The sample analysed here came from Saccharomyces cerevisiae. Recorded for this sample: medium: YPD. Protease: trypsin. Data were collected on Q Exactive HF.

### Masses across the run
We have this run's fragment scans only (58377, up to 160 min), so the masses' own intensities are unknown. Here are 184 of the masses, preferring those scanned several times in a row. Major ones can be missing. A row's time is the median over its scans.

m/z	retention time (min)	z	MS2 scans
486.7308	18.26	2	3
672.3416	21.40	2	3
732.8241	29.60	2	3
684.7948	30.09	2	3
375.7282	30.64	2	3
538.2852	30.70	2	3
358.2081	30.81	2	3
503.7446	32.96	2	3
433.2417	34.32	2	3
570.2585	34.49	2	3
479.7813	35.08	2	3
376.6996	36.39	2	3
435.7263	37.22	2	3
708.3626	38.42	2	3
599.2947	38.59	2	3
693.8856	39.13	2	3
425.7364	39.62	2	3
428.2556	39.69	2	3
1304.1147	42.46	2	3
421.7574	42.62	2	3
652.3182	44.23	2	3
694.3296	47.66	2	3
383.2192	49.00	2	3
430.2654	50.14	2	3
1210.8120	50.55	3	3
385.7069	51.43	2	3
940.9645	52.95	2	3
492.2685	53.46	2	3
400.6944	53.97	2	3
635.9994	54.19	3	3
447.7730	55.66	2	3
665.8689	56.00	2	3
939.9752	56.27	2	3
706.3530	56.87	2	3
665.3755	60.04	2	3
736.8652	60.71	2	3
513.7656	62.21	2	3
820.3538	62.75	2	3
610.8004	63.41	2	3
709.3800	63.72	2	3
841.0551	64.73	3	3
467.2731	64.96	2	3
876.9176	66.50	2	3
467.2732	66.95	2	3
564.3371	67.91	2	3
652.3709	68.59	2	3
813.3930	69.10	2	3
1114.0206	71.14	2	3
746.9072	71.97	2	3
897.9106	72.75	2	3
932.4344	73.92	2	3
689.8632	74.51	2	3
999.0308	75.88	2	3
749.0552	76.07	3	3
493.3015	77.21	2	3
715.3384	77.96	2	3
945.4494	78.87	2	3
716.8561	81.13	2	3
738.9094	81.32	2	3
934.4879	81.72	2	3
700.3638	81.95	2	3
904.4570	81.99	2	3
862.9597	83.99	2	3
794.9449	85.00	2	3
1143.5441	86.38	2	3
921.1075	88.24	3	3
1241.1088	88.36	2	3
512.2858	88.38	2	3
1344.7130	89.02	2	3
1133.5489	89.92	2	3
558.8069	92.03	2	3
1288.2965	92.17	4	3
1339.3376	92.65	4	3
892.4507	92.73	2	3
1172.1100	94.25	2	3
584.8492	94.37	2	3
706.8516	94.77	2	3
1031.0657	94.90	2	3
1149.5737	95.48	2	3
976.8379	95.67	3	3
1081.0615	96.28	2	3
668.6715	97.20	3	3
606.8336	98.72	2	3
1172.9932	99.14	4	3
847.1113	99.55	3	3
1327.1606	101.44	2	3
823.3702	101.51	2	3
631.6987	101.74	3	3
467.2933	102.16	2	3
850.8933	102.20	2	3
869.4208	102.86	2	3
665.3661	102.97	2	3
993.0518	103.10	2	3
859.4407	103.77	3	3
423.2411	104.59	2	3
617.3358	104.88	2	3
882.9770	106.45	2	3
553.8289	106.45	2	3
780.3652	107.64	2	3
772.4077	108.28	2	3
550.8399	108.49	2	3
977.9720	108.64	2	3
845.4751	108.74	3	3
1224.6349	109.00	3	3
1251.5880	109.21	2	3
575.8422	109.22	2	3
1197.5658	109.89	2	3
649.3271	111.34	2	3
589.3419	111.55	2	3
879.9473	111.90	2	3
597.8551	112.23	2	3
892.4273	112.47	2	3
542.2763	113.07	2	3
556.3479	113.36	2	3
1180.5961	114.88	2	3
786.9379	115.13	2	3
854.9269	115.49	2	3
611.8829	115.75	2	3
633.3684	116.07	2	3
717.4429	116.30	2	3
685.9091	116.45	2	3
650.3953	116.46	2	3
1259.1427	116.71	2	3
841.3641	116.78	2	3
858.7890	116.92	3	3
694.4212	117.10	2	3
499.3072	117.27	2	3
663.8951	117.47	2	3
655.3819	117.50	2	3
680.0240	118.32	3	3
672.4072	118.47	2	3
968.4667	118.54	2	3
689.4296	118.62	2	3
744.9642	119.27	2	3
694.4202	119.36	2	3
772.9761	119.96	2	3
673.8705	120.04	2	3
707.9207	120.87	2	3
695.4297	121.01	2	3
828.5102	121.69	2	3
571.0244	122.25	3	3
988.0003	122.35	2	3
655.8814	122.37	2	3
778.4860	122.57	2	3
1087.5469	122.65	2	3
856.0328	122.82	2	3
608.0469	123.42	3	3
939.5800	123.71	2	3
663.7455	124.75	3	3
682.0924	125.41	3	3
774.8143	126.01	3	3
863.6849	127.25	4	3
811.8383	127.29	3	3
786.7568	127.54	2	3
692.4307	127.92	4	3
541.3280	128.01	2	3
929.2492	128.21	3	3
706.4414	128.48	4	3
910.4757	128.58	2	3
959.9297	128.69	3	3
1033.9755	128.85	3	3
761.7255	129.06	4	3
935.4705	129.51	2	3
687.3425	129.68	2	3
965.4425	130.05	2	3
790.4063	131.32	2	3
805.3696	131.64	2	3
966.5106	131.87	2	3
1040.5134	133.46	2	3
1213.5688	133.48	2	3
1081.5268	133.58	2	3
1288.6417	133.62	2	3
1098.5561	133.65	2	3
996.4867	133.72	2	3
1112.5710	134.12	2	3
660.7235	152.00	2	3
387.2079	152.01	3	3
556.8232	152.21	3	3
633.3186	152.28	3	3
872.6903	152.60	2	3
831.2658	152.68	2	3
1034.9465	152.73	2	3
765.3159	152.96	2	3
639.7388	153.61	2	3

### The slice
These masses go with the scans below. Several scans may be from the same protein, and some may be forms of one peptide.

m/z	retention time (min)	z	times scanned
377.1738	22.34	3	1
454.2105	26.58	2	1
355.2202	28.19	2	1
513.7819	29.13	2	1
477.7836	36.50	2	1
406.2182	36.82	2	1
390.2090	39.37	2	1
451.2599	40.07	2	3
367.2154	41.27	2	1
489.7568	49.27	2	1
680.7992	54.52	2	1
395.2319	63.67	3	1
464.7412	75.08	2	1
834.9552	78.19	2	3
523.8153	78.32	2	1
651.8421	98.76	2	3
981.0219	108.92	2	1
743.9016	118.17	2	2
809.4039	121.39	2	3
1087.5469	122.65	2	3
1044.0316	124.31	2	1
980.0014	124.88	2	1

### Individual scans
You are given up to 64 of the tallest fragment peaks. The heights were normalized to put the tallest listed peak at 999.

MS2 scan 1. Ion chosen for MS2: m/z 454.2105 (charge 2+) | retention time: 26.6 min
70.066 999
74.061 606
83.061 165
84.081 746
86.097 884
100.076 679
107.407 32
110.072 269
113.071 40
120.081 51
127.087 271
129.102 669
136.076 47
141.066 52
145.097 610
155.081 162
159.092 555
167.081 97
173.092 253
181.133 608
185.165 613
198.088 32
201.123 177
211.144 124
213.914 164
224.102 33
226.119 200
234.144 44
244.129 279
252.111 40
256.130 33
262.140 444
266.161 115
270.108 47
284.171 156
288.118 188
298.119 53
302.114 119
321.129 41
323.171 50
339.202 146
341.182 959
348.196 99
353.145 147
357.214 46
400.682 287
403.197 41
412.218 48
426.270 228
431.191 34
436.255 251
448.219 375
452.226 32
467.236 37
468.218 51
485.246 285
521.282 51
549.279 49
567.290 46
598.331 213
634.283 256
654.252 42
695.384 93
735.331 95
Leading candidate: ATTGEWDK (fairly confident, 95%)
Labelled peaks:
70.066 999 ?
74.061 606 immonium T
83.061 165 ?
84.081 746 immonium K-17
86.097 884 ?
100.076 679 ?
107.407 32 ?
110.072 269 ?
113.071 40 ?
120.081 51 ?
127.087 271 ?
129.102 669 y1-18
136.076 47 ?
141.066 52 ?
145.097 610 a2
155.081 162 b2-18
159.092 555 immonium W
167.081 97 ?
173.092 253 b2
181.133 608 ?
185.165 613 ?
198.088 32 ?
201.123 177 ?
211.144 124 ?
213.914 164 ?
224.102 33 ?
226.119 200 ?
234.144 44 ?
244.129 279 y2-18
252.111 40 ?
256.130 33 b3-18
262.140 444 y2
266.161 115 ?
270.108 47 internal TGE-18
284.171 156 ?
288.118 188 internal TGE
298.119 53 ?
302.114 119 ?
321.129 41 ?
323.171 50 ?
339.202 146 ?
341.182 959 ?
348.196 99 ?
353.145 147 ?
357.214 46 ?
400.682 287 ?
403.197 41 ?
412.218 48 ?
426.270 228 ?
431.191 34 y3-17
436.255 251 ?
448.219 375 y3
452.226 32 ?
467.236 37 ?
468.218 51 ?
485.246 285 ?
521.282 51 ?
549.279 49 ?
567.290 46 ?
598.331 213 ?
634.283 256 y5
654.252 42 ?
695.384 93 ?
735.331 95 y6

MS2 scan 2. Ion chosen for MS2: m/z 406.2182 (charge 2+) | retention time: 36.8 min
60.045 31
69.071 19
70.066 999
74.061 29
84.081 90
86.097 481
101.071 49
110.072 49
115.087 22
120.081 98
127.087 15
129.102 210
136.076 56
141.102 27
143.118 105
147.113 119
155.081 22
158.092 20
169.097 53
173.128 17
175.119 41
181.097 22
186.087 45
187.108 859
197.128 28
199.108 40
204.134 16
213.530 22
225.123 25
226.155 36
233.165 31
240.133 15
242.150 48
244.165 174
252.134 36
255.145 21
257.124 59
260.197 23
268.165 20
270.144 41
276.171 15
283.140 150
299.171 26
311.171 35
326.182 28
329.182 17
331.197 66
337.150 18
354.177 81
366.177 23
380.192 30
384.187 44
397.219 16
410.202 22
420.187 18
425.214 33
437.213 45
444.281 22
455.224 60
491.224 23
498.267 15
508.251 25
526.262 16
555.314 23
Leading candidate: TPANAAVPA (confident, 99%)
Labelled peaks:
60.045 31 ?
69.071 19 ?
70.066 999 immonium P
74.061 29 a1
84.081 90 ?
86.097 481 ?
101.071 49 ?
110.072 49 ?
115.087 22 ?
120.081 98 ?
127.087 15 ?
129.102 210 ?
136.076 56 ?
141.102 27 ?
143.118 105 ?
147.113 119 ?
155.081 22 ?
158.092 20 internal AN-28
169.097 53 y2-18
173.128 17 ?
175.119 41 ?
181.097 22 b2-18
186.087 45 internal AN
187.108 859 y2
197.128 28 internal VP
199.108 40 b2
204.134 16 ?
213.530 22 ?
225.123 25 ?
226.155 36 ?
233.165 31 ?
240.133 15 ?
242.150 48 a3
244.165 174 ?
252.134 36 b3-18
255.145 21 ?
257.124 59 internal ANA
260.197 23 ?
268.165 20 y3-18
270.144 41 b3
276.171 15 ?
283.140 150 internal PAN
299.171 26 ?
311.171 35 ?
326.182 28 ?
329.182 17 ?
331.197 66 ?
337.150 18 ?
354.177 81 internal PANA
366.177 23 b4-18
380.192 30 ?
384.187 44 b4
397.219 16 ?
410.202 22 ?
420.187 18 ?
425.214 33 internal PANAA
437.213 45 b5-18
444.281 22 ?
455.224 60 b5
491.224 23 ?
498.267 15 a6
508.251 25 b6-18
526.262 16 b6
555.314 23 ?

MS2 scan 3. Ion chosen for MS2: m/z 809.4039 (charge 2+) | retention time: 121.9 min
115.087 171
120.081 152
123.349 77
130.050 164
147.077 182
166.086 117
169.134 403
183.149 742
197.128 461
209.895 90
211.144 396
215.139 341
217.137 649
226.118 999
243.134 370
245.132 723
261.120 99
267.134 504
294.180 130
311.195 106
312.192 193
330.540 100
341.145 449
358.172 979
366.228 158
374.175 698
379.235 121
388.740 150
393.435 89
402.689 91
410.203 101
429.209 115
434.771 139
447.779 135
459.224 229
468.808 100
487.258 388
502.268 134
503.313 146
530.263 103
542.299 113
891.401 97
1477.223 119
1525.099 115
Leading candidate: MIEIMLPVFDAPQN (fairly confident, 90%)
Labelled peaks:
115.087 171 ?
120.081 152 immonium F
123.349 77 ?
130.050 164 ?
147.077 182 ?
166.086 117 ?
169.134 403 ?
183.149 742 ?
197.128 461 ?
209.895 90 ?
211.144 396 ?
215.139 341 ?
217.137 649 a2
226.118 999 ?
243.134 370 ?
245.132 723 b2
261.120 99 y2
267.134 504 ?
294.180 130 ?
311.195 106 ?
312.192 193 ?
330.540 100 ?
341.145 449 y3-17
358.172 979 y3
366.228 158 ?
374.175 698 b3
379.235 121 ?
388.740 150 ?
393.435 89 ?
402.689 91 ?
410.203 101 ?
429.209 115 y4
434.771 139 ?
447.779 135 ?
459.224 229 internal PVFD
468.808 100 ?
487.258 388 b4
502.268 134 ?
503.313 146 ?
530.263 103 internal PVFDA
542.299 113 ?
891.401 97 ?
1477.223 119 ?
1525.099 115 ?

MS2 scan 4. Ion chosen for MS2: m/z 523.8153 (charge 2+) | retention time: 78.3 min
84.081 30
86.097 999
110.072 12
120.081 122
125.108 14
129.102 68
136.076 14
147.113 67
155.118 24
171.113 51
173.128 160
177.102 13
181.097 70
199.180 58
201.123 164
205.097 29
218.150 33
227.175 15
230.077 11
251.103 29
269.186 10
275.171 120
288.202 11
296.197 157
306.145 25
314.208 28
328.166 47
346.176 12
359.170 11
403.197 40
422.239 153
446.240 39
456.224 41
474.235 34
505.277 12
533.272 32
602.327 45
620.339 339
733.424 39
Leading candidate: LSLLPTFGAK (confident, 99%)
Labelled peaks:
84.081 30 immonium K-17
86.097 999 immonium L/I
110.072 12 ?
120.081 122 immonium F
125.108 14 ?
129.102 68 y1-18
136.076 14 ?
147.113 67 y1
155.118 24 ?
171.113 51 ?
173.128 160 a2
177.102 13 internal FG-28
181.097 70 ?
199.180 58 internal LL-28
201.123 164 b2
205.097 29 internal FG
218.150 33 y2
227.175 15 internal LL
230.077 11 ?
251.103 29 ?
269.186 10 ?
275.171 120 y3
288.202 11 ?
296.197 157 b3-18
306.145 25 internal TFG
314.208 28 b3
328.166 47 internal PTF-18
346.176 12 internal PTF
359.170 11 ?
403.197 40 internal PTFG
422.239 153 y4
446.240 39 ?
456.224 41 ?
474.235 34 internal PTFGA
505.277 12 y5-18
533.272 32 ?
602.327 45 y6-18
620.339 339 y6
733.424 39 y7

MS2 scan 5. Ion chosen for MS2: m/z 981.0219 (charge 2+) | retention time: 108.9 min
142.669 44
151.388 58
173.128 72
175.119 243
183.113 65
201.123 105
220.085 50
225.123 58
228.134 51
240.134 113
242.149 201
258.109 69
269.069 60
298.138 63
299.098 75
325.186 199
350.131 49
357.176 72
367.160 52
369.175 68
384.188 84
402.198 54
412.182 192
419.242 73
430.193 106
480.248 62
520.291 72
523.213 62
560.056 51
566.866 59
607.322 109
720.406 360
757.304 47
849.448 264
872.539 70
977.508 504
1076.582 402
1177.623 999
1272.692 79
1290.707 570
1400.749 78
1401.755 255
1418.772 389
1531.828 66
Leading candidate: IGDGSLQLTVQEISTMIR (confident, 99%)
Labelled peaks:
142.669 44 ?
151.388 58 ?
173.128 72 internal SL-28
175.119 243 y1
183.113 65 internal SL-18
201.123 105 internal SL
220.085 50 ?
225.123 58 ?
228.134 51 internal VQ
240.134 113 ?
242.149 201 internal LQ
258.109 69 internal QE
269.069 60 ?
298.138 63 ?
299.098 75 ?
325.186 199 ?
350.131 49 ?
357.176 72 internal VQE
367.160 52 ?
369.175 68 ?
384.188 84 ?
402.198 54 a5
412.182 192 b5-18
419.242 73 y3
430.193 106 b5
480.248 62 ?
520.291 72 y4
523.213 62 ?
560.056 51 ?
566.866 59 ?
607.322 109 y5
720.406 360 y6
757.304 47 ?
849.448 264 y7
872.539 70 ?
977.508 504 y8
1076.582 402 y9
1177.623 999 y10
1272.692 79 y11-18
1290.707 570 y11
1400.749 78 y12-18
1401.755 255 ?
1418.772 389 y12
1531.828 66 ?

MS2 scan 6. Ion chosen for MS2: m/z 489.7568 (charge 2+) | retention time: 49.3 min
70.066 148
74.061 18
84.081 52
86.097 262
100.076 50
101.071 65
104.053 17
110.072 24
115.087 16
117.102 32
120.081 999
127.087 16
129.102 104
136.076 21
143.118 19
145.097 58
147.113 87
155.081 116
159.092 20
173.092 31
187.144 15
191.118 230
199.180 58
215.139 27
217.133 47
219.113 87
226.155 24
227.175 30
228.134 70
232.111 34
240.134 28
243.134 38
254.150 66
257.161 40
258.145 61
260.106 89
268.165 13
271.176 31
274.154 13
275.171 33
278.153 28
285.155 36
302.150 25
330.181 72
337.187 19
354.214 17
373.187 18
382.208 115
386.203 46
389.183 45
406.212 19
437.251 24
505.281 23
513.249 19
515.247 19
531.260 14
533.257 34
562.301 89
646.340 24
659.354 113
Leading candidate: ATFPGVQMK (confident, 99%)
Labelled peaks:
70.066 148 immonium P
74.061 18 immonium T
84.081 52 immonium K-17
86.097 262 ?
100.076 50 ?
101.071 65 immonium Q
104.053 17 immonium M
110.072 24 ?
115.087 16 ?
117.102 32 ?
120.081 999 immonium F
127.087 16 ?
129.102 104 y1-18
136.076 21 ?
143.118 19 ?
145.097 58 a2
147.113 87 y1
155.081 116 b2-18
159.092 20 ?
173.092 31 b2
187.144 15 ?
191.118 230 ?
199.180 58 ?
215.139 27 ?
217.133 47 ?
219.113 87 ?
226.155 24 ?
227.175 30 ?
228.134 70 internal VQ
232.111 34 internal QM-28
240.134 28 ?
243.134 38 ?
254.150 66 internal PGV
257.161 40 ?
258.145 61 ?
260.106 89 internal QM
268.165 13 ?
271.176 31 ?
274.154 13 ?
275.171 33 ?
278.153 28 y2
285.155 36 internal GVQ
302.150 25 b3-18
330.181 72 y6^2+
337.187 19 ?
354.214 17 ?
373.187 18 ?
382.208 115 internal PGVQ
386.203 46 ?
389.183 45 y3-17
406.212 19 y3
437.251 24 ?
505.281 23 y4
513.249 19 internal PGVQM
515.247 19 ?
531.260 14 ?
533.257 34 ?
562.301 89 y5
646.340 24 ?
659.354 113 y6

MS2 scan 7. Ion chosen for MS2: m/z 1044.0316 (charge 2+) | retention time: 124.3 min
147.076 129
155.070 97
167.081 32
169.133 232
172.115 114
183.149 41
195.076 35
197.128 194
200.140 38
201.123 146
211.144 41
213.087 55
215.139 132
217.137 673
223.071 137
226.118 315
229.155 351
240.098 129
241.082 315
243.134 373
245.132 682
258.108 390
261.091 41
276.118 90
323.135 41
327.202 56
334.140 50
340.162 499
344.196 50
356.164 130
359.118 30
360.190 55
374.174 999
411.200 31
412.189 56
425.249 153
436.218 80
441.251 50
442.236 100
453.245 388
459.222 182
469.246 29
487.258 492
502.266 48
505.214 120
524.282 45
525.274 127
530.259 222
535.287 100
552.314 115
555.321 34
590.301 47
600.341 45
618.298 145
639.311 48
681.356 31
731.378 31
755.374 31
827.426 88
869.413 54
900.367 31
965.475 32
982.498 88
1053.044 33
Relative to scan 3, this peptide measures about 469.26 Da heavier. Recurring here: that scan's b2, b3 and b4. Moved by the same mass: that scan's y3 to 827.426 (y7 here).
Leading candidate: MIEIMLPVFDAPQNLVEQ (tentative, 60%)
Labelled peaks:
147.076 129 y1
155.070 97 ?
167.081 32 ?
169.133 232 ?
172.115 114 ?
183.149 41 ?
195.076 35 ?
197.128 194 ?
200.140 38 ?
201.123 146 ?
211.144 41 ?
213.087 55 ?
215.139 132 ?
217.137 673 a2
223.071 137 ?
226.118 315 ?
229.155 351 ?
240.098 129 ?
241.082 315 ?
243.134 373 ?
245.132 682 b2
258.108 390 y2-18
261.091 41 ?
276.118 90 y2
323.135 41 ?
327.202 56 internal NLV
334.140 50 internal FDA
340.162 499 internal PQN
344.196 50 internal PVF
356.164 130 b3-18
359.118 30 ?
360.190 55 ?
374.174 999 b3
411.200 31 internal APQN
412.189 56 ?
425.249 153 ?
436.218 80 ?
441.251 50 internal MLPV
442.236 100 ?
453.245 388 internal PQNL
459.222 182 internal PVFD
469.246 29 b4-18
487.258 492 b4
502.266 48 ?
505.214 120 ?
524.282 45 ?
525.274 127 ?
530.259 222 internal PVFDA
535.287 100 ?
552.314 115 internal PQNLV
555.321 34 ?
590.301 47 a5
600.341 45 ?
618.298 145 b5
639.311 48 ?
681.356 31 internal PQNLVE
731.378 31 b6
755.374 31 ?
827.426 88 y7
869.413 54 ?
900.367 31 ?
965.475 32 ?
982.498 88 ?
1053.044 33 ?

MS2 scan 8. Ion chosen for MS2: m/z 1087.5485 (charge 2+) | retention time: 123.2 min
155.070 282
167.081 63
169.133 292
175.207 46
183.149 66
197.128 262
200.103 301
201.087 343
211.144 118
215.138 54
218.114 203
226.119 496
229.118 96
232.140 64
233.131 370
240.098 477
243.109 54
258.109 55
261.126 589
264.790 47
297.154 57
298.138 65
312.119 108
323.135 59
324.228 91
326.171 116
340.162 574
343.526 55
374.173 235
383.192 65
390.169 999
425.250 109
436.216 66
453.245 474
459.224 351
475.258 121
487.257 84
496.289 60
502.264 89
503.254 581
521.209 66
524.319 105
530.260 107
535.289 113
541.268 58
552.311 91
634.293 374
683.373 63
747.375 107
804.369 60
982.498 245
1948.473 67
Leading candidate: M(+15.99)IEIMLPVFDAPQNLVEQA (leaning, 80%)
Labelled peaks:
155.070 282 ?
167.081 63 ?
169.133 292 ?
175.207 46 ?
183.149 66 ?
197.128 262 b2-64
200.103 301 y2-18
201.087 343 y2-17
211.144 118 ?
215.138 54 ?
218.114 203 y2
226.119 496 ?
229.118 96 ?
232.140 64 ?
233.131 370 a2
240.098 477 ?
243.109 54 ?
258.109 55 ?
261.126 589 b2
264.790 47 ?
297.154 57 internal APQ
298.138 65 ?
312.119 108 ?
323.135 59 ?
324.228 91 ?
326.171 116 b3-64
340.162 574 internal PQN
343.526 55 ?
374.173 235 internal EIM
383.192 65 ?
390.169 999 b3
425.250 109 ?
436.216 66 ?
453.245 474 internal PQNL
459.224 351 internal PVFD
475.258 121 a4
487.257 84 internal IEIM
496.289 60 ?
502.264 89 ?
503.254 581 b4
521.209 66 ?
524.319 105 ?
530.260 107 internal PVFDA
535.289 113 ?
541.268 58 ?
552.311 91 internal PQNLV
634.293 374 b5
683.373 63 ?
747.375 107 b6
804.369 60 ?
982.498 245 ?
1948.473 67 ?

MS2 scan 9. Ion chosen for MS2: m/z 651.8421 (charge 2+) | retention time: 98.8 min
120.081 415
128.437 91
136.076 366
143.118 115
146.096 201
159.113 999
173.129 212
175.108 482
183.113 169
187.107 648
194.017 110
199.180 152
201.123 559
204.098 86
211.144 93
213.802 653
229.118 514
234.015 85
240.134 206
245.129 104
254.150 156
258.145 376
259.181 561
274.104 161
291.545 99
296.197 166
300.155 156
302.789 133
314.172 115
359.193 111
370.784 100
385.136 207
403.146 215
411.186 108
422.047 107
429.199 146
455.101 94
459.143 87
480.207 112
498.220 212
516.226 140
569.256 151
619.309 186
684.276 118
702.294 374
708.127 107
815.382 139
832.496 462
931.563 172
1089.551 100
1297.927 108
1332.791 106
Leading candidate: EAVESADLILSVG (confident, 98%)
Labelled peaks:
120.081 415 ?
128.437 91 ?
136.076 366 ?
143.118 115 ?
146.096 201 ?
159.113 999 ?
173.129 212 ?
175.108 482 y2
183.113 169 ?
187.107 648 ?
194.017 110 ?
199.180 152 ?
201.123 559 ?
204.098 86 ?
211.144 93 ?
213.802 653 ?
229.118 514 ?
234.015 85 ?
240.134 206 ?
245.129 104 ?
254.150 156 ?
258.145 376 ?
259.181 561 ?
274.104 161 ?
291.545 99 ?
296.197 166 ?
300.155 156 b3
302.789 133 ?
314.172 115 ?
359.193 111 ?
370.784 100 ?
385.136 207 ?
403.146 215 ?
411.186 108 b4-18
422.047 107 ?
429.199 146 b4
455.101 94 ?
459.143 87 ?
480.207 112 ?
498.220 212 b5-18
516.226 140 b5
569.256 151 b6-18
619.309 186 ?
684.276 118 b7-18
702.294 374 b7
708.127 107 ?
815.382 139 b8
832.496 462 ?
931.563 172 ?
1089.551 100 ?
1297.927 108 ?
1332.791 106 ?

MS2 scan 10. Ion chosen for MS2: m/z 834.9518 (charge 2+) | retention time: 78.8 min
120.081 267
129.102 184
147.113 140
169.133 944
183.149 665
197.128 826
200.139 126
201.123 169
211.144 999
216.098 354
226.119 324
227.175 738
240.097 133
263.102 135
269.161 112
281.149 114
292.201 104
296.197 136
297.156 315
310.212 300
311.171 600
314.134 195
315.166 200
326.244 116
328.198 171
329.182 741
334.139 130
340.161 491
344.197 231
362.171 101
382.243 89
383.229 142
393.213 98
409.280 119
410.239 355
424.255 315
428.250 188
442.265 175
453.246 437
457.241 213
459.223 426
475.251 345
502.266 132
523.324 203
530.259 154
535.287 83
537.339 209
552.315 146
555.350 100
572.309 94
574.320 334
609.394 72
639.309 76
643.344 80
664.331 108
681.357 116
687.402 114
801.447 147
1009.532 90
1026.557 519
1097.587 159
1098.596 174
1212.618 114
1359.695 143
Leading candidate: LPVFDAPQNLVEQAK (confident, 99%)
Labelled peaks:
120.081 267 immonium F
129.102 184 y1-18
147.113 140 y1
169.133 944 ?
183.149 665 a2
197.128 826 ?
200.139 126 y2-18
201.123 169 y2-17
211.144 999 b2
216.098 354 ?
226.119 324 ?
227.175 738 ?
240.097 133 ?
263.102 135 ?
269.161 112 ?
281.149 114 ?
292.201 104 b3-18
296.197 136 ?
297.156 315 internal APQ
310.212 300 b3
311.171 600 ?
314.134 195 ?
315.166 200 ?
326.244 116 ?
328.198 171 y3-18
329.182 741 y3-17
334.139 130 internal FDA
340.161 491 internal PQN
344.197 231 internal PVF
362.171 101 internal VFD
382.243 89 ?
383.229 142 ?
393.213 98 ?
409.280 119 ?
410.239 355 ?
424.255 315 ?
428.250 188 ?
442.265 175 ?
453.246 437 internal PQNL
457.241 213 y4-18
459.223 426 internal PVFD
475.251 345 y4
502.266 132 ?
523.324 203 ?
530.259 154 internal PVFDA
535.287 83 ?
537.339 209 ?
552.315 146 internal PQNLV
555.350 100 ?
572.309 94 b5
574.320 334 y5
609.394 72 ?
639.309 76 ?
643.344 80 b6
664.331 108 ?
681.357 116 internal PQNLVE
687.402 114 y6
801.447 147 y7
1009.532 90 y9-17
1026.557 519 y9
1097.587 159 y10
1098.596 174 y10 M+1
1212.618 114 y11
1359.695 143 y12

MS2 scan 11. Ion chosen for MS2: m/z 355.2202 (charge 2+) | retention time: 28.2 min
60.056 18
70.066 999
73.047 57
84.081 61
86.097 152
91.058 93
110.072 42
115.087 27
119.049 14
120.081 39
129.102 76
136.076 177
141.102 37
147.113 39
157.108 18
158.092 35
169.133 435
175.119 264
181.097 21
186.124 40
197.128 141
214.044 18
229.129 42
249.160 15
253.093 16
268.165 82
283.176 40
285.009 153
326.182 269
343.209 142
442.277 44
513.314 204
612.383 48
Leading candidate: PVAVPAR (confident, 99%)
Labelled peaks:
60.056 18 ?
70.066 999 immonium P
73.047 57 ?
84.081 61 ?
86.097 152 ?
91.058 93 ?
110.072 42 ?
115.087 27 ?
119.049 14 ?
120.081 39 ?
129.102 76 ?
136.076 177 ?
141.102 37 ?
147.113 39 ?
157.108 18 y1-18
158.092 35 y1-17
169.133 435 a2
175.119 264 y1
181.097 21 ?
186.124 40 ?
197.128 141 b2
214.044 18 ?
229.129 42 y2-17
249.160 15 ?
253.093 16 ?
268.165 82 b3
283.176 40 ?
285.009 153 ?
326.182 269 y3-17
343.209 142 y3
442.277 44 y4
513.314 204 y5
612.383 48 y6

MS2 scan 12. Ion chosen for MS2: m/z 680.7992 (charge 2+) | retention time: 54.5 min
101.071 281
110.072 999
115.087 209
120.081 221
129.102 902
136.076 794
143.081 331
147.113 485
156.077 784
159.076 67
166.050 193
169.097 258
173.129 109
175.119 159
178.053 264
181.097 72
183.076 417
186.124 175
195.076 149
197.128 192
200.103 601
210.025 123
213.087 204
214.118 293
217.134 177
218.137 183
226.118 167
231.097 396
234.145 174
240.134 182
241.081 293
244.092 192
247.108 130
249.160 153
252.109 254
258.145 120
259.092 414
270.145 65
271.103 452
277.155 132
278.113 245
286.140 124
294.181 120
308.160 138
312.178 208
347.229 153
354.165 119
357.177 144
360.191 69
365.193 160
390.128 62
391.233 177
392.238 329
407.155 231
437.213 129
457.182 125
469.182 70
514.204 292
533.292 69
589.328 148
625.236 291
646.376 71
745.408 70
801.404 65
Leading candidate: AQYNEIQGWDH (confident, 99%)
Labelled peaks:
101.071 281 immonium Q
110.072 999 immonium H
115.087 209 ?
120.081 221 ?
129.102 902 ?
136.076 794 immonium Y
143.081 331 ?
147.113 485 ?
156.077 784 y1
159.076 67 ?
166.050 193 ?
169.097 258 ?
173.129 109 ?
175.119 159 ?
178.053 264 ?
181.097 72 ?
183.076 417 b2-17
186.124 175 ?
195.076 149 ?
197.128 192 ?
200.103 601 b2
210.025 123 ?
213.087 204 ?
214.118 293 ?
217.134 177 ?
218.137 183 ?
226.118 167 ?
231.097 396 ?
234.145 174 ?
240.134 182 ?
241.081 293 ?
244.092 192 ?
247.108 130 ?
249.160 153 ?
252.109 254 ?
258.145 120 ?
259.092 414 ?
270.145 65 ?
271.103 452 y2
277.155 132 ?
278.113 245 ?
286.140 124 ?
294.181 120 ?
308.160 138 ?
312.178 208 ?
347.229 153 ?
354.165 119 ?
357.177 144 internal NEI
360.191 69 ?
365.193 160 ?
390.128 62 ?
391.233 177 ?
392.238 329 ?
407.155 231 internal YNE
437.213 129 ?
457.182 125 y3
469.182 70 ?
514.204 292 y4
533.292 69 ?
589.328 148 ?
625.236 291 y5-17
646.376 71 ?
745.408 70 ?
801.404 65 ?

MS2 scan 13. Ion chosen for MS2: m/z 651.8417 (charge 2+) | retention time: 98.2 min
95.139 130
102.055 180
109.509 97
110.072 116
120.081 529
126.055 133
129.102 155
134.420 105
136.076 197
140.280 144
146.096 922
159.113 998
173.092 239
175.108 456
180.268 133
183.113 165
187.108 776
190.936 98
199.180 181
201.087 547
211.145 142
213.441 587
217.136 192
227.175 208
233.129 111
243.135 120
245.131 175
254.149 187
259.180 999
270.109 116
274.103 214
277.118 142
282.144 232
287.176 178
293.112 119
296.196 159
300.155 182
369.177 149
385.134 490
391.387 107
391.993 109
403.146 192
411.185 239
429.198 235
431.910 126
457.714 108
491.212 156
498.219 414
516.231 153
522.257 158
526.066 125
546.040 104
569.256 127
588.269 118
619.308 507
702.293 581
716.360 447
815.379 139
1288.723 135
The same precursor as scan 9. Shared peaks include scan 9's b3, b4, b5, b7, b8 and y2.
Leading candidate: EAVESADLILSVG (confident, 99%)
Labelled peaks:
95.139 130 ?
102.055 180 a1
109.509 97 ?
110.072 116 ?
120.081 529 ?
126.055 133 ?
129.102 155 ?
134.420 105 ?
136.076 197 ?
140.280 144 ?
146.096 922 ?
159.113 998 ?
173.092 239 a2
175.108 456 y2
180.268 133 ?
183.113 165 ?
187.108 776 ?
190.936 98 ?
199.180 181 ?
201.087 547 b2
211.145 142 ?
213.441 587 ?
217.136 192 ?
227.175 208 ?
233.129 111 ?
243.135 120 ?
245.131 175 ?
254.149 187 ?
259.180 999 ?
270.109 116 ?
274.103 214 internal SAD
277.118 142 ?
282.144 232 b3-18
287.176 178 ?
293.112 119 ?
296.196 159 ?
300.155 182 b3
369.177 149 ?
385.134 490 ?
391.387 107 ?
391.993 109 ?
403.146 192 internal ESAD
411.185 239 b4-18
429.198 235 b4
431.910 126 ?
457.714 108 ?
491.212 156 ?
498.219 414 b5-18
516.231 153 b5
522.257 158 ?
526.066 125 ?
546.040 104 ?
569.256 127 b6-18
588.269 118 ?
619.308 507 ?
702.293 581 b7
716.360 447 ?
815.379 139 b8
1288.723 135 ?

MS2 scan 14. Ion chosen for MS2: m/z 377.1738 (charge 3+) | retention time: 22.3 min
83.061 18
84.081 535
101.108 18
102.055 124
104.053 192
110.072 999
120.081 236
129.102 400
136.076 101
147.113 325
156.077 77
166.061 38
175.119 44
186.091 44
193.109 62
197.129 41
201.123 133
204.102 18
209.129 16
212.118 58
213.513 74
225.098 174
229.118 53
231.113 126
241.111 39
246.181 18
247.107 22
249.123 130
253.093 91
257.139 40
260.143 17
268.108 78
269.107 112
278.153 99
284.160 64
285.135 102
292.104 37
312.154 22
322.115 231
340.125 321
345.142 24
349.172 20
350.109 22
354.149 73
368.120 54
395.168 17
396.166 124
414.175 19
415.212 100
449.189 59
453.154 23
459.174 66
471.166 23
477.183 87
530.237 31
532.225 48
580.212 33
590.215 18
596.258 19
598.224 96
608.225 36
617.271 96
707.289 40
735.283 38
Leading candidate: VEFHSDHMK (fairly confident, 90%)
Labelled peaks:
83.061 18 ?
84.081 535 immonium K-17
101.108 18 immonium K
102.055 124 immonium E
104.053 192 immonium M
110.072 999 immonium H
120.081 236 immonium F
129.102 400 y1-18
136.076 101 ?
147.113 325 y1
156.077 77 ?
166.061 38 ?
175.119 44 ?
186.091 44 ?
193.109 62 ?
197.129 41 ?
201.123 133 a2
204.102 18 ?
209.129 16 ?
212.118 58 ?
213.513 74 ?
225.098 174 ?
229.118 53 b2
231.113 126 ?
241.111 39 ?
246.181 18 ?
247.107 22 ?
249.123 130 ?
253.093 91 ?
257.139 40 ?
260.143 17 y2-18
268.108 78 ?
269.107 112 ?
278.153 99 y2
284.160 64 ?
285.135 102 ?
292.104 37 ?
312.154 22 ?
322.115 231 internal HSD-18
340.125 321 internal HSD
345.142 24 ?
349.172 20 ?
350.109 22 ?
354.149 73 ?
368.120 54 ?
395.168 17 ?
396.166 124 internal EFH-18
414.175 19 internal EFH
415.212 100 y3
449.189 59 ?
453.154 23 ?
459.174 66 ?
471.166 23 internal SDHM
477.183 87 internal HSDH
530.237 31 y4
532.225 48 ?
580.212 33 ?
590.215 18 ?
596.258 19 ?
598.224 96 ?
608.225 36 ?
617.271 96 y5
707.289 40 ?
735.283 38 ?

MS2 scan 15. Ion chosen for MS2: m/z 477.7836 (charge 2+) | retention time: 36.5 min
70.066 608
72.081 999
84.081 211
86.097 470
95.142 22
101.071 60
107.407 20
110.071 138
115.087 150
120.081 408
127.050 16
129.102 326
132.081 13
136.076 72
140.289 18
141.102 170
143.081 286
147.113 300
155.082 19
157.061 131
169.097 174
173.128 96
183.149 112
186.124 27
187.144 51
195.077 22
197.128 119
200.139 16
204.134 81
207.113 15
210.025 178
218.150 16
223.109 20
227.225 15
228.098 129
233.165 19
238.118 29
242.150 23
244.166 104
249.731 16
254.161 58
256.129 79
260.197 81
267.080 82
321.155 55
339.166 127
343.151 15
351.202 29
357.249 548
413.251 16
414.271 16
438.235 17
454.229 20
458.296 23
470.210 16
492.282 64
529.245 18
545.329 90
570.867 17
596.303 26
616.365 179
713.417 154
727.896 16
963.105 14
Leading candidate: AAVPASTPLK (confident, 99%)
Labelled peaks:
70.066 608 immonium P
72.081 999 immonium V
84.081 211 immonium K-17
86.097 470 immonium L/I
95.142 22 ?
101.071 60 ?
107.407 20 ?
110.071 138 ?
115.087 150 a2
120.081 408 ?
127.050 16 ?
129.102 326 y1-18
132.081 13 ?
136.076 72 ?
140.289 18 ?
141.102 170 internal PA-28
143.081 286 b2
147.113 300 y1
155.082 19 ?
157.061 131 ?
169.097 174 internal PA
173.128 96 ?
183.149 112 ?
186.124 27 ?
187.144 51 ?
195.077 22 ?
197.128 119 internal VP
200.139 16 ?
204.134 81 ?
207.113 15 ?
210.025 178 ?
218.150 16 ?
223.109 20 ?
227.225 15 ?
228.098 129 ?
233.165 19 ?
238.118 29 internal PAS-18
242.150 23 b3
244.166 104 ?
249.731 16 ?
254.161 58 ?
256.129 79 internal PAS
260.197 81 y2
267.080 82 ?
321.155 55 ?
339.166 127 ?
343.151 15 ?
351.202 29 ?
357.249 548 y3
413.251 16 ?
414.271 16 ?
438.235 17 ?
454.229 20 internal PASTP
458.296 23 y4
470.210 16 ?
492.282 64 ?
529.245 18 ?
545.329 90 y5
570.867 17 ?
596.303 26 ?
616.365 179 y6
713.417 154 y7
727.896 16 ?
963.105 14 ?

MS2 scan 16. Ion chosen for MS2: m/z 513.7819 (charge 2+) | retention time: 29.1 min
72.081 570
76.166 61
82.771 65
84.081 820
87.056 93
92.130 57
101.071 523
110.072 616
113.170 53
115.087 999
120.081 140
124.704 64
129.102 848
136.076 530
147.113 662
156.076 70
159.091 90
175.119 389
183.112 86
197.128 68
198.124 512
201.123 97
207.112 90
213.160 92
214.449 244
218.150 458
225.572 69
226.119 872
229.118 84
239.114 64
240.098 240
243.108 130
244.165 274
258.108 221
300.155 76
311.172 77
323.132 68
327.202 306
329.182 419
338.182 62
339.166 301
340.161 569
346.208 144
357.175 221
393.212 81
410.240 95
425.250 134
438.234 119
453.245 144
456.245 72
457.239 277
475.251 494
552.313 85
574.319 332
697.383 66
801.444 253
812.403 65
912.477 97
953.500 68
Against scan 10, this peptide measures about 642.34 Da lighter. The peaks in common include scan 10's y1, y4, y5 and y7.
Leading candidate: PQNLVEQAK (confident, 99%)
Labelled peaks:
72.081 570 immonium V
76.166 61 ?
82.771 65 ?
84.081 820 immonium K-17
87.056 93 immonium N
92.130 57 ?
101.071 523 immonium Q
110.072 616 ?
113.170 53 ?
115.087 999 ?
120.081 140 ?
124.704 64 ?
129.102 848 y1-18
136.076 530 ?
147.113 662 y1
156.076 70 ?
159.091 90 ?
175.119 389 ?
183.112 86 ?
197.128 68 ?
198.124 512 a2
201.123 97 y2-17
207.112 90 ?
213.160 92 internal LV
214.449 244 ?
218.150 458 y2
225.572 69 ?
226.119 872 b2
229.118 84 internal VE
239.114 64 ?
240.098 240 internal EQ-18
243.108 130 internal QN
244.165 274 ?
258.108 221 internal EQ
300.155 76 ?
311.172 77 ?
323.132 68 b3-17
327.202 306 internal NLV
329.182 419 y3-17
338.182 62 ?
339.166 301 internal VEQ-18
340.161 569 b3
346.208 144 y3
357.175 221 internal VEQ
393.212 81 ?
410.240 95 ?
425.250 134 a4
438.234 119 ?
453.245 144 b4
456.245 72 internal NLVE
457.239 277 y4-18
475.251 494 y4
552.313 85 b5
574.319 332 y5
697.383 66 ?
801.444 253 y7
812.403 65 ?
912.477 97 y8-17
953.500 68 ?

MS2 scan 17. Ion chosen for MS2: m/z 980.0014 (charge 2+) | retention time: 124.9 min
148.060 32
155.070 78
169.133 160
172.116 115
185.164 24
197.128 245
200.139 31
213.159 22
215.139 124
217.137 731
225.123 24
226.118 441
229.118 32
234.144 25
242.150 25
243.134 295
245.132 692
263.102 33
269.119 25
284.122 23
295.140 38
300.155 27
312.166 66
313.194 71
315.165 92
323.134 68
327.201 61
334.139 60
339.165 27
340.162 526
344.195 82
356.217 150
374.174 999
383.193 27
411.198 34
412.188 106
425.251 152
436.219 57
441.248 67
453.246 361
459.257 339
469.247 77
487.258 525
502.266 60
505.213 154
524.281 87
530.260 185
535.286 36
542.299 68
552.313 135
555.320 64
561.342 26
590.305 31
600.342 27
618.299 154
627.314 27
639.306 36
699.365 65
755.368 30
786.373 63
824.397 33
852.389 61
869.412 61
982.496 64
Leading candidate: MIEIMLPVFDAPQNLVE (doubtful, 35%)
Labelled peaks:
148.060 32 y1
155.070 78 ?
169.133 160 ?
172.116 115 ?
185.164 24 ?
197.128 245 ?
200.139 31 ?
213.159 22 ?
215.139 124 ?
217.137 731 a2
225.123 24 ?
226.118 441 ?
229.118 32 y2-18
234.144 25 ?
242.150 25 ?
243.134 295 ?
245.132 692 b2
263.102 33 ?
269.119 25 ?
284.122 23 internal DAP
295.140 38 ?
300.155 27 ?
312.166 66 ?
313.194 71 ?
315.165 92 ?
323.134 68 ?
327.201 61 internal NLV
334.139 60 internal FDA
339.165 27 ?
340.162 526 internal PQN
344.195 82 internal PVF
356.217 150 internal IEI
374.174 999 b3
383.193 27 ?
411.198 34 internal APQN
412.188 106 ?
425.251 152 ?
436.219 57 ?
441.248 67 ?
453.246 361 internal PQNL
459.257 339 ?
469.247 77 b4-18
487.258 525 b4
502.266 60 ?
505.213 154 ?
524.281 87 ?
530.260 185 internal PVFDA
535.286 36 ?
542.299 68 ?
552.313 135 internal PQNLV
555.320 64 ?
561.342 26 ?
590.305 31 a5
600.342 27 ?
618.299 154 b5
627.314 27 internal PVFDAP
639.306 36 ?
699.365 65 y6
755.368 30 ?
786.373 63 ?
824.397 33 ?
852.389 61 ?
869.412 61 ?
982.496 64 ?

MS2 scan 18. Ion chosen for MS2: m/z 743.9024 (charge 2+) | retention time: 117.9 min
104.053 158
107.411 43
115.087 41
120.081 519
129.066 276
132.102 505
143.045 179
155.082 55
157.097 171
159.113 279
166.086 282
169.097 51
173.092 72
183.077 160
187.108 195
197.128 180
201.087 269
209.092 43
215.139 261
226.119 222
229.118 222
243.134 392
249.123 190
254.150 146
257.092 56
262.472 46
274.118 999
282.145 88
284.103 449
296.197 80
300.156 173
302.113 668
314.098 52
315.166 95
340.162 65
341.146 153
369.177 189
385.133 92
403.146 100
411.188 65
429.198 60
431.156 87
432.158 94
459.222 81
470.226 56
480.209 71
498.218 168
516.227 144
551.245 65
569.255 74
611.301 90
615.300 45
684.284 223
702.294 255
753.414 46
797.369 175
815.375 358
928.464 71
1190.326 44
Compared with scan 9, the neutral mass is about 184.12 Da heavier. Shared peaks include that scan's b3, b4, b5, b7 and b8.
Leading candidate: EAVESADLILSVGAL (confident, 99%)
Labelled peaks:
104.053 158 ?
107.411 43 ?
115.087 41 ?
120.081 519 ?
129.066 276 ?
132.102 505 y1
143.045 179 ?
155.082 55 ?
157.097 171 ?
159.113 279 ?
166.086 282 ?
169.097 51 ?
173.092 72 a2
183.077 160 b2-18
187.108 195 ?
197.128 180 ?
201.087 269 b2
209.092 43 ?
215.139 261 ?
226.119 222 ?
229.118 222 ?
243.134 392 ?
249.123 190 ?
254.150 146 ?
257.092 56 ?
262.472 46 ?
274.118 999 ?
282.145 88 b3-18
284.103 449 ?
296.197 80 ?
300.156 173 b3
302.113 668 ?
314.098 52 ?
315.166 95 internal SVGA
340.162 65 ?
341.146 153 ?
369.177 189 ?
385.133 92 ?
403.146 100 internal ESAD
411.188 65 b4-18
429.198 60 b4
431.156 87 ?
432.158 94 ?
459.222 81 ?
470.226 56 ?
480.209 71 ?
498.218 168 b5-18
516.227 144 b5
551.245 65 ?
569.255 74 b6-18
611.301 90 ?
615.300 45 ?
684.284 223 b7-18
702.294 255 b7
753.414 46 ?
797.369 175 b8-18
815.375 358 b8
928.464 71 b9
1190.326 44 ?

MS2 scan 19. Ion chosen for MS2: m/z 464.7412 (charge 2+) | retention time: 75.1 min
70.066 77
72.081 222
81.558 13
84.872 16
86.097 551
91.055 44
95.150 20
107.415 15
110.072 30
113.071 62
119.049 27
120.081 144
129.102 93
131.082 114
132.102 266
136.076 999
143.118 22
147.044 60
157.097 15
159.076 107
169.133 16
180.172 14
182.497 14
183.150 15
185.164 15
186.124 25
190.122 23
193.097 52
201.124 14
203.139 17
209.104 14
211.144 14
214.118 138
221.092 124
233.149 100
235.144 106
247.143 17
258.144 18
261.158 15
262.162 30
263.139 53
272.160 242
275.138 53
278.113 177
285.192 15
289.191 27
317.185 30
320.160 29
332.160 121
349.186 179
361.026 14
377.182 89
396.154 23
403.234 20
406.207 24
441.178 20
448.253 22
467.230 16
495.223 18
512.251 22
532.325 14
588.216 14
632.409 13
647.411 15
Leading candidate: YGGVYVGTL (fairly confident, 95%)
Labelled peaks:
70.066 77 ?
72.081 222 immonium V
81.558 13 ?
84.872 16 ?
86.097 551 immonium L/I
91.055 44 ?
95.150 20 ?
107.415 15 ?
110.072 30 ?
113.071 62 ?
119.049 27 ?
120.081 144 ?
129.102 93 internal GV-28
131.082 114 internal GT-28
132.102 266 y1
136.076 999 immonium Y
143.118 22 ?
147.044 60 ?
157.097 15 internal GV
159.076 107 internal GT
169.133 16 ?
180.172 14 ?
182.497 14 ?
183.150 15 ?
185.164 15 ?
186.124 25 ?
190.122 23 ?
193.097 52 a2
201.124 14 ?
203.139 17 ?
209.104 14 ?
211.144 14 ?
214.118 138 internal GGV
221.092 124 b2
233.149 100 y2
235.144 106 internal VY-28
247.143 17 ?
258.144 18 internal VGT
261.158 15 ?
262.162 30 ?
263.139 53 internal VY
272.160 242 y3-18
275.138 53 ?
278.113 177 b3
285.192 15 ?
289.191 27 ?
317.185 30 ?
320.160 29 internal GVY
332.160 121 ?
349.186 179 a4
361.026 14 ?
377.182 89 b4
396.154 23 ?
403.234 20 ?
406.207 24 ?
441.178 20 ?
448.253 22 ?
467.230 16 ?
495.223 18 ?
512.251 22 ?
532.325 14 ?
588.216 14 ?
632.409 13 ?
647.411 15 ?

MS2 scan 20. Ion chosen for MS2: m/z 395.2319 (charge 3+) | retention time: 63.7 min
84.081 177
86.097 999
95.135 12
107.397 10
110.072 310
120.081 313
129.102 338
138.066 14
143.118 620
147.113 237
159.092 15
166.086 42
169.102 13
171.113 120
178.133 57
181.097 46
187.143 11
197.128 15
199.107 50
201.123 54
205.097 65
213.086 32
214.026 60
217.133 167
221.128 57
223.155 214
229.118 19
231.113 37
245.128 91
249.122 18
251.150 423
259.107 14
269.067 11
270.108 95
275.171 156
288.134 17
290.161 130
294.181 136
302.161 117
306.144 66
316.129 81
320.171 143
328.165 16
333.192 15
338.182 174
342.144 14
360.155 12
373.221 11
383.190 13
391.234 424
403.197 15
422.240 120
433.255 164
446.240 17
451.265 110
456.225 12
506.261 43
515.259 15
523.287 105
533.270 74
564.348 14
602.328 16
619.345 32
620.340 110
Relative to scan 4, the neutral mass is about 137.06 Da heavier. Recurring here: that scan's y1, y3, y4 and y6. Moved by the same mass: that scan's b2 to 338.182 (b3 here), b3 to 451.265 (b4 here).
Leading candidate: HLSLLPTFGAK (confident, 99%)
Labelled peaks:
84.081 177 immonium K-17
86.097 999 immonium L/I
95.135 12 ?
107.397 10 ?
110.072 310 immonium H
120.081 313 immonium F
129.102 338 y1-18
138.066 14 ?
143.118 620 ?
147.113 237 y1
159.092 15 ?
166.086 42 ?
169.102 13 ?
171.113 120 internal PT-28
178.133 57 ?
181.097 46 internal PT-18
187.143 11 ?
197.128 15 ?
199.107 50 internal PT
201.123 54 y2-17
205.097 65 internal FG
213.086 32 ?
214.026 60 ?
217.133 167 b4-18^2+
221.128 57 internal TF-28
223.155 214 a2
229.118 19 ?
231.113 37 internal TF-18
245.128 91 ?
249.122 18 internal TF
251.150 423 b2
259.107 14 ?
269.067 11 ?
270.108 95 ?
275.171 156 y3
288.134 17 internal TFG-18
290.161 130 ?
294.181 136 ?
302.161 117 y6-17^2+
306.144 66 internal TFG
316.129 81 ?
320.171 143 b3-18
328.165 16 ?
333.192 15 ?
338.182 174 b3
342.144 14 ?
360.155 12 ?
373.221 11 ?
383.190 13 ?
391.234 424 ?
403.197 15 internal PTFG
422.240 120 y4
433.255 164 b4-18
446.240 17 ?
451.265 110 b4
456.225 12 ?
506.261 43 y5-17
515.259 15 ?
523.287 105 y5
533.270 74 ?
564.348 14 b5
602.328 16 y6-18
619.345 32 ?
620.340 110 y6

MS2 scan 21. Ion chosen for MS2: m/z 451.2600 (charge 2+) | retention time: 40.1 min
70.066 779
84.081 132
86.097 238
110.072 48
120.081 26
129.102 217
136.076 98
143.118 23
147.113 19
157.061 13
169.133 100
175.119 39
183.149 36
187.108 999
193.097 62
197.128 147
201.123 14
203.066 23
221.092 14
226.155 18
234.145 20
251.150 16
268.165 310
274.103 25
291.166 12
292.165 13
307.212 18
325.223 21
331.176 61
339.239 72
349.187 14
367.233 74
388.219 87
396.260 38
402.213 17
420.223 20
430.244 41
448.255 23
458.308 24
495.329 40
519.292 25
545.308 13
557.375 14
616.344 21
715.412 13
Leading candidate: GYKPVAVPA (fairly confident, 95%)
Labelled peaks:
70.066 779 immonium P
84.081 132 immonium K-17
86.097 238 ?
110.072 48 ?
120.081 26 ?
129.102 217 ?
136.076 98 immonium Y
143.118 23 ?
147.113 19 ?
157.061 13 ?
169.133 100 internal PV-28
175.119 39 ?
183.149 36 ?
187.108 999 y2
193.097 62 a2
197.128 147 internal PV
201.123 14 ?
203.066 23 ?
221.092 14 b2
226.155 18 internal KP
234.145 20 ?
251.150 16 ?
268.165 310 y3-18
274.103 25 ?
291.166 12 ?
292.165 13 internal YK
307.212 18 ?
325.223 21 internal KPV
331.176 61 b3-18
339.239 72 ?
349.187 14 b3
367.233 74 internal PVAV
388.219 87 ?
396.260 38 internal KPVA
402.213 17 ?
420.223 20 ?
430.244 41 ?
448.255 23 ?
458.308 24 ?
495.329 40 ?
519.292 25 ?
545.308 13 b5
557.375 14 ?
616.344 21 b6
715.412 13 b7

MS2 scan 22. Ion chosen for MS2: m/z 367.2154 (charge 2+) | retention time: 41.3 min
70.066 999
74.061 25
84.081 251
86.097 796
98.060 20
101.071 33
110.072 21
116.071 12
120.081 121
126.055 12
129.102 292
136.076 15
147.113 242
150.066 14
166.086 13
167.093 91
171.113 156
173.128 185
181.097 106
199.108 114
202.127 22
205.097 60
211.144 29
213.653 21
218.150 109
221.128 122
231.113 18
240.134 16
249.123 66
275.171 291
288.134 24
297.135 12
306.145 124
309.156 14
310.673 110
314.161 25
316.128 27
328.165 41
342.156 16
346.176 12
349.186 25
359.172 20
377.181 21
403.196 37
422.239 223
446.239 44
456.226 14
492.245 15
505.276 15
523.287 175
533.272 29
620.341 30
Relative to scan 4, the neutral mass is about 313.20 Da lighter. The peaks in common include scan 4's y1, y2, y3, y4 and y6.
Leading candidate: LPTFGAK (confident, 99%)
Labelled peaks:
70.066 999 immonium P
74.061 25 immonium T
84.081 251 immonium K-17
86.097 796 immonium L/I
98.060 20 ?
101.071 33 ?
110.072 21 ?
116.071 12 ?
120.081 121 immonium F
126.055 12 ?
129.102 292 y1-18
136.076 15 ?
147.113 242 y1
150.066 14 ?
166.086 13 ?
167.093 91 ?
171.113 156 internal PT-28
173.128 185 ?
181.097 106 internal PT-18
199.108 114 internal PT
202.127 22 ?
205.097 60 internal FG
211.144 29 b2
213.653 21 ?
218.150 109 y2
221.128 122 internal TF-28
231.113 18 internal TF-18
240.134 16 ?
249.123 66 internal TF
275.171 291 y3
288.134 24 internal TFG-18
297.135 12 ?
306.145 124 internal TFG
309.156 14 ?
310.673 110 y6^2+
314.161 25 ?
316.128 27 ?
328.165 41 internal PTF-18
342.156 16 ?
346.176 12 internal PTF
349.186 25 ?
359.172 20 ?
377.181 21 internal TFGA
403.196 37 internal PTFG
422.239 223 y4
446.239 44 ?
456.226 14 ?
492.245 15 ?
505.276 15 y5-18
523.287 175 y5
533.272 29 ?
620.341 30 y6

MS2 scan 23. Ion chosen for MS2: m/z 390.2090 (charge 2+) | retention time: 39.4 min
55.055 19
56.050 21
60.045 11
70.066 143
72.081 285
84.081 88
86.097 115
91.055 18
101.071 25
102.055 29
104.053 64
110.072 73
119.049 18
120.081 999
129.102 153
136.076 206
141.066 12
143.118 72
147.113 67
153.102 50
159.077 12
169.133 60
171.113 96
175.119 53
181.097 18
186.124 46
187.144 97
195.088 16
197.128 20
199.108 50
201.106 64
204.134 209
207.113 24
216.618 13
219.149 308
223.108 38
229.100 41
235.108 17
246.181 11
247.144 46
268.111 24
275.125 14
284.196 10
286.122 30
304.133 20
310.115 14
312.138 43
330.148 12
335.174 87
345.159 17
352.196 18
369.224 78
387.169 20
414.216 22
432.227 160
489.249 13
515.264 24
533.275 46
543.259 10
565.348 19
Leading candidate: FVTPMGK (confident, 98%)
Labelled peaks:
55.055 19 ?
56.050 21 ?
60.045 11 ?
70.066 143 immonium P
72.081 285 immonium V
84.081 88 immonium K-17
86.097 115 ?
91.055 18 ?
101.071 25 ?
102.055 29 ?
104.053 64 immonium M
110.072 73 ?
119.049 18 ?
120.081 999 immonium F
129.102 153 y1-18
136.076 206 ?
141.066 12 ?
143.118 72 ?
147.113 67 y1
153.102 50 ?
159.077 12 ?
169.133 60 ?
171.113 96 internal TP-28
175.119 53 ?
181.097 18 internal TP-18
186.124 46 y2-18
187.144 97 ?
195.088 16 ?
197.128 20 ?
199.108 50 internal TP
201.106 64 internal PM-28
204.134 209 y2
207.113 24 ?
216.618 13 y4^2+
219.149 308 a2
223.108 38 ?
229.100 41 internal PM
235.108 17 ?
246.181 11 ?
247.144 46 b2
268.111 24 ?
275.125 14 ?
284.196 10 ?
286.122 30 internal PMG
304.133 20 ?
310.115 14 ?
312.138 43 internal TPM-18
330.148 12 internal TPM
335.174 87 y3
345.159 17 ?
352.196 18 ?
369.224 78 ?
387.169 20 internal TPMG
414.216 22 y4-18
432.227 160 y4
489.249 13 ?
515.264 24 y5-18
533.275 46 y5
543.259 10 ?
565.348 19 ?

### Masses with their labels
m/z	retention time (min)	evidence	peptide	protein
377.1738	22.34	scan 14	VEFHSDHMK	PDC1
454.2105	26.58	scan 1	ATTGEWDK	PDC1
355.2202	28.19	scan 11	PVAVPAR	PDC1 (or a close relative)
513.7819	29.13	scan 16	PQNLVEQAK	PDC1
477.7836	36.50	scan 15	AAVPASTPLK	PDC1
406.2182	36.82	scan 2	TPANAAVPA	PDC1
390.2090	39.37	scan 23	FVTPMGK	PDC1 (or a close relative)
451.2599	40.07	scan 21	GYKPVAVPA	PDC1
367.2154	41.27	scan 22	LPTFGAK	PDC1
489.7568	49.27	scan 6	ATFPGVQMK	PDC1 (or a close relative)
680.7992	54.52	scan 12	AQYNEIQGWDH	PDC1
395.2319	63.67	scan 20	HLSLLPTFGAK	PDC1
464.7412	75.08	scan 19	YGGVYVGTL	PDC1 (or a close relative)
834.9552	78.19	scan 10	LPVFDAPQNLVEQAK	PDC1
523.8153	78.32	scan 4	LSLLPTFGAK	PDC1
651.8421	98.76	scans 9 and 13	EAVESADLILSVG	PDC1
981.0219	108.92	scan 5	IGDGSLQLTVQEISTMIR	PDC1 (or a close relative)
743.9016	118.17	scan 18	EAVESADLILSVGAL	PDC1
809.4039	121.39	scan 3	MIEIMLPVFDAPQN	PDC1
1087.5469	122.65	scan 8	M(+15.99)IEIMLPVFDAPQNLVEQA (uncertain)	PDC1, if the peptide is right
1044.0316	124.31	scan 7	MIEIMLPVFDAPQNLVEQ (uncertain)	PDC1, if the peptide is right
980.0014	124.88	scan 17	MIEIMLPVFDAPQNLVE (only a guess)	PDC1, if the peptide is right

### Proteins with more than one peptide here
- Scans 1, 2, 3, 4, 5, 6, 9, 10, 11, 12, 13, 14, 15, 16, 18, 19, 20, 21, 22 and 23: 19 peptides of Pyruvate decarboxylase isozyme 1 (PDC1, P06169). These scans cover residues 243-249, 259-267, 274-288, 307-315, 319-327, 343-366, 442-459, 485-505, 513-520 and 535-554 of its 563 residues. 5 of the peptides could also come from a close relative. Scans 7, 8 and 17 may belong here too.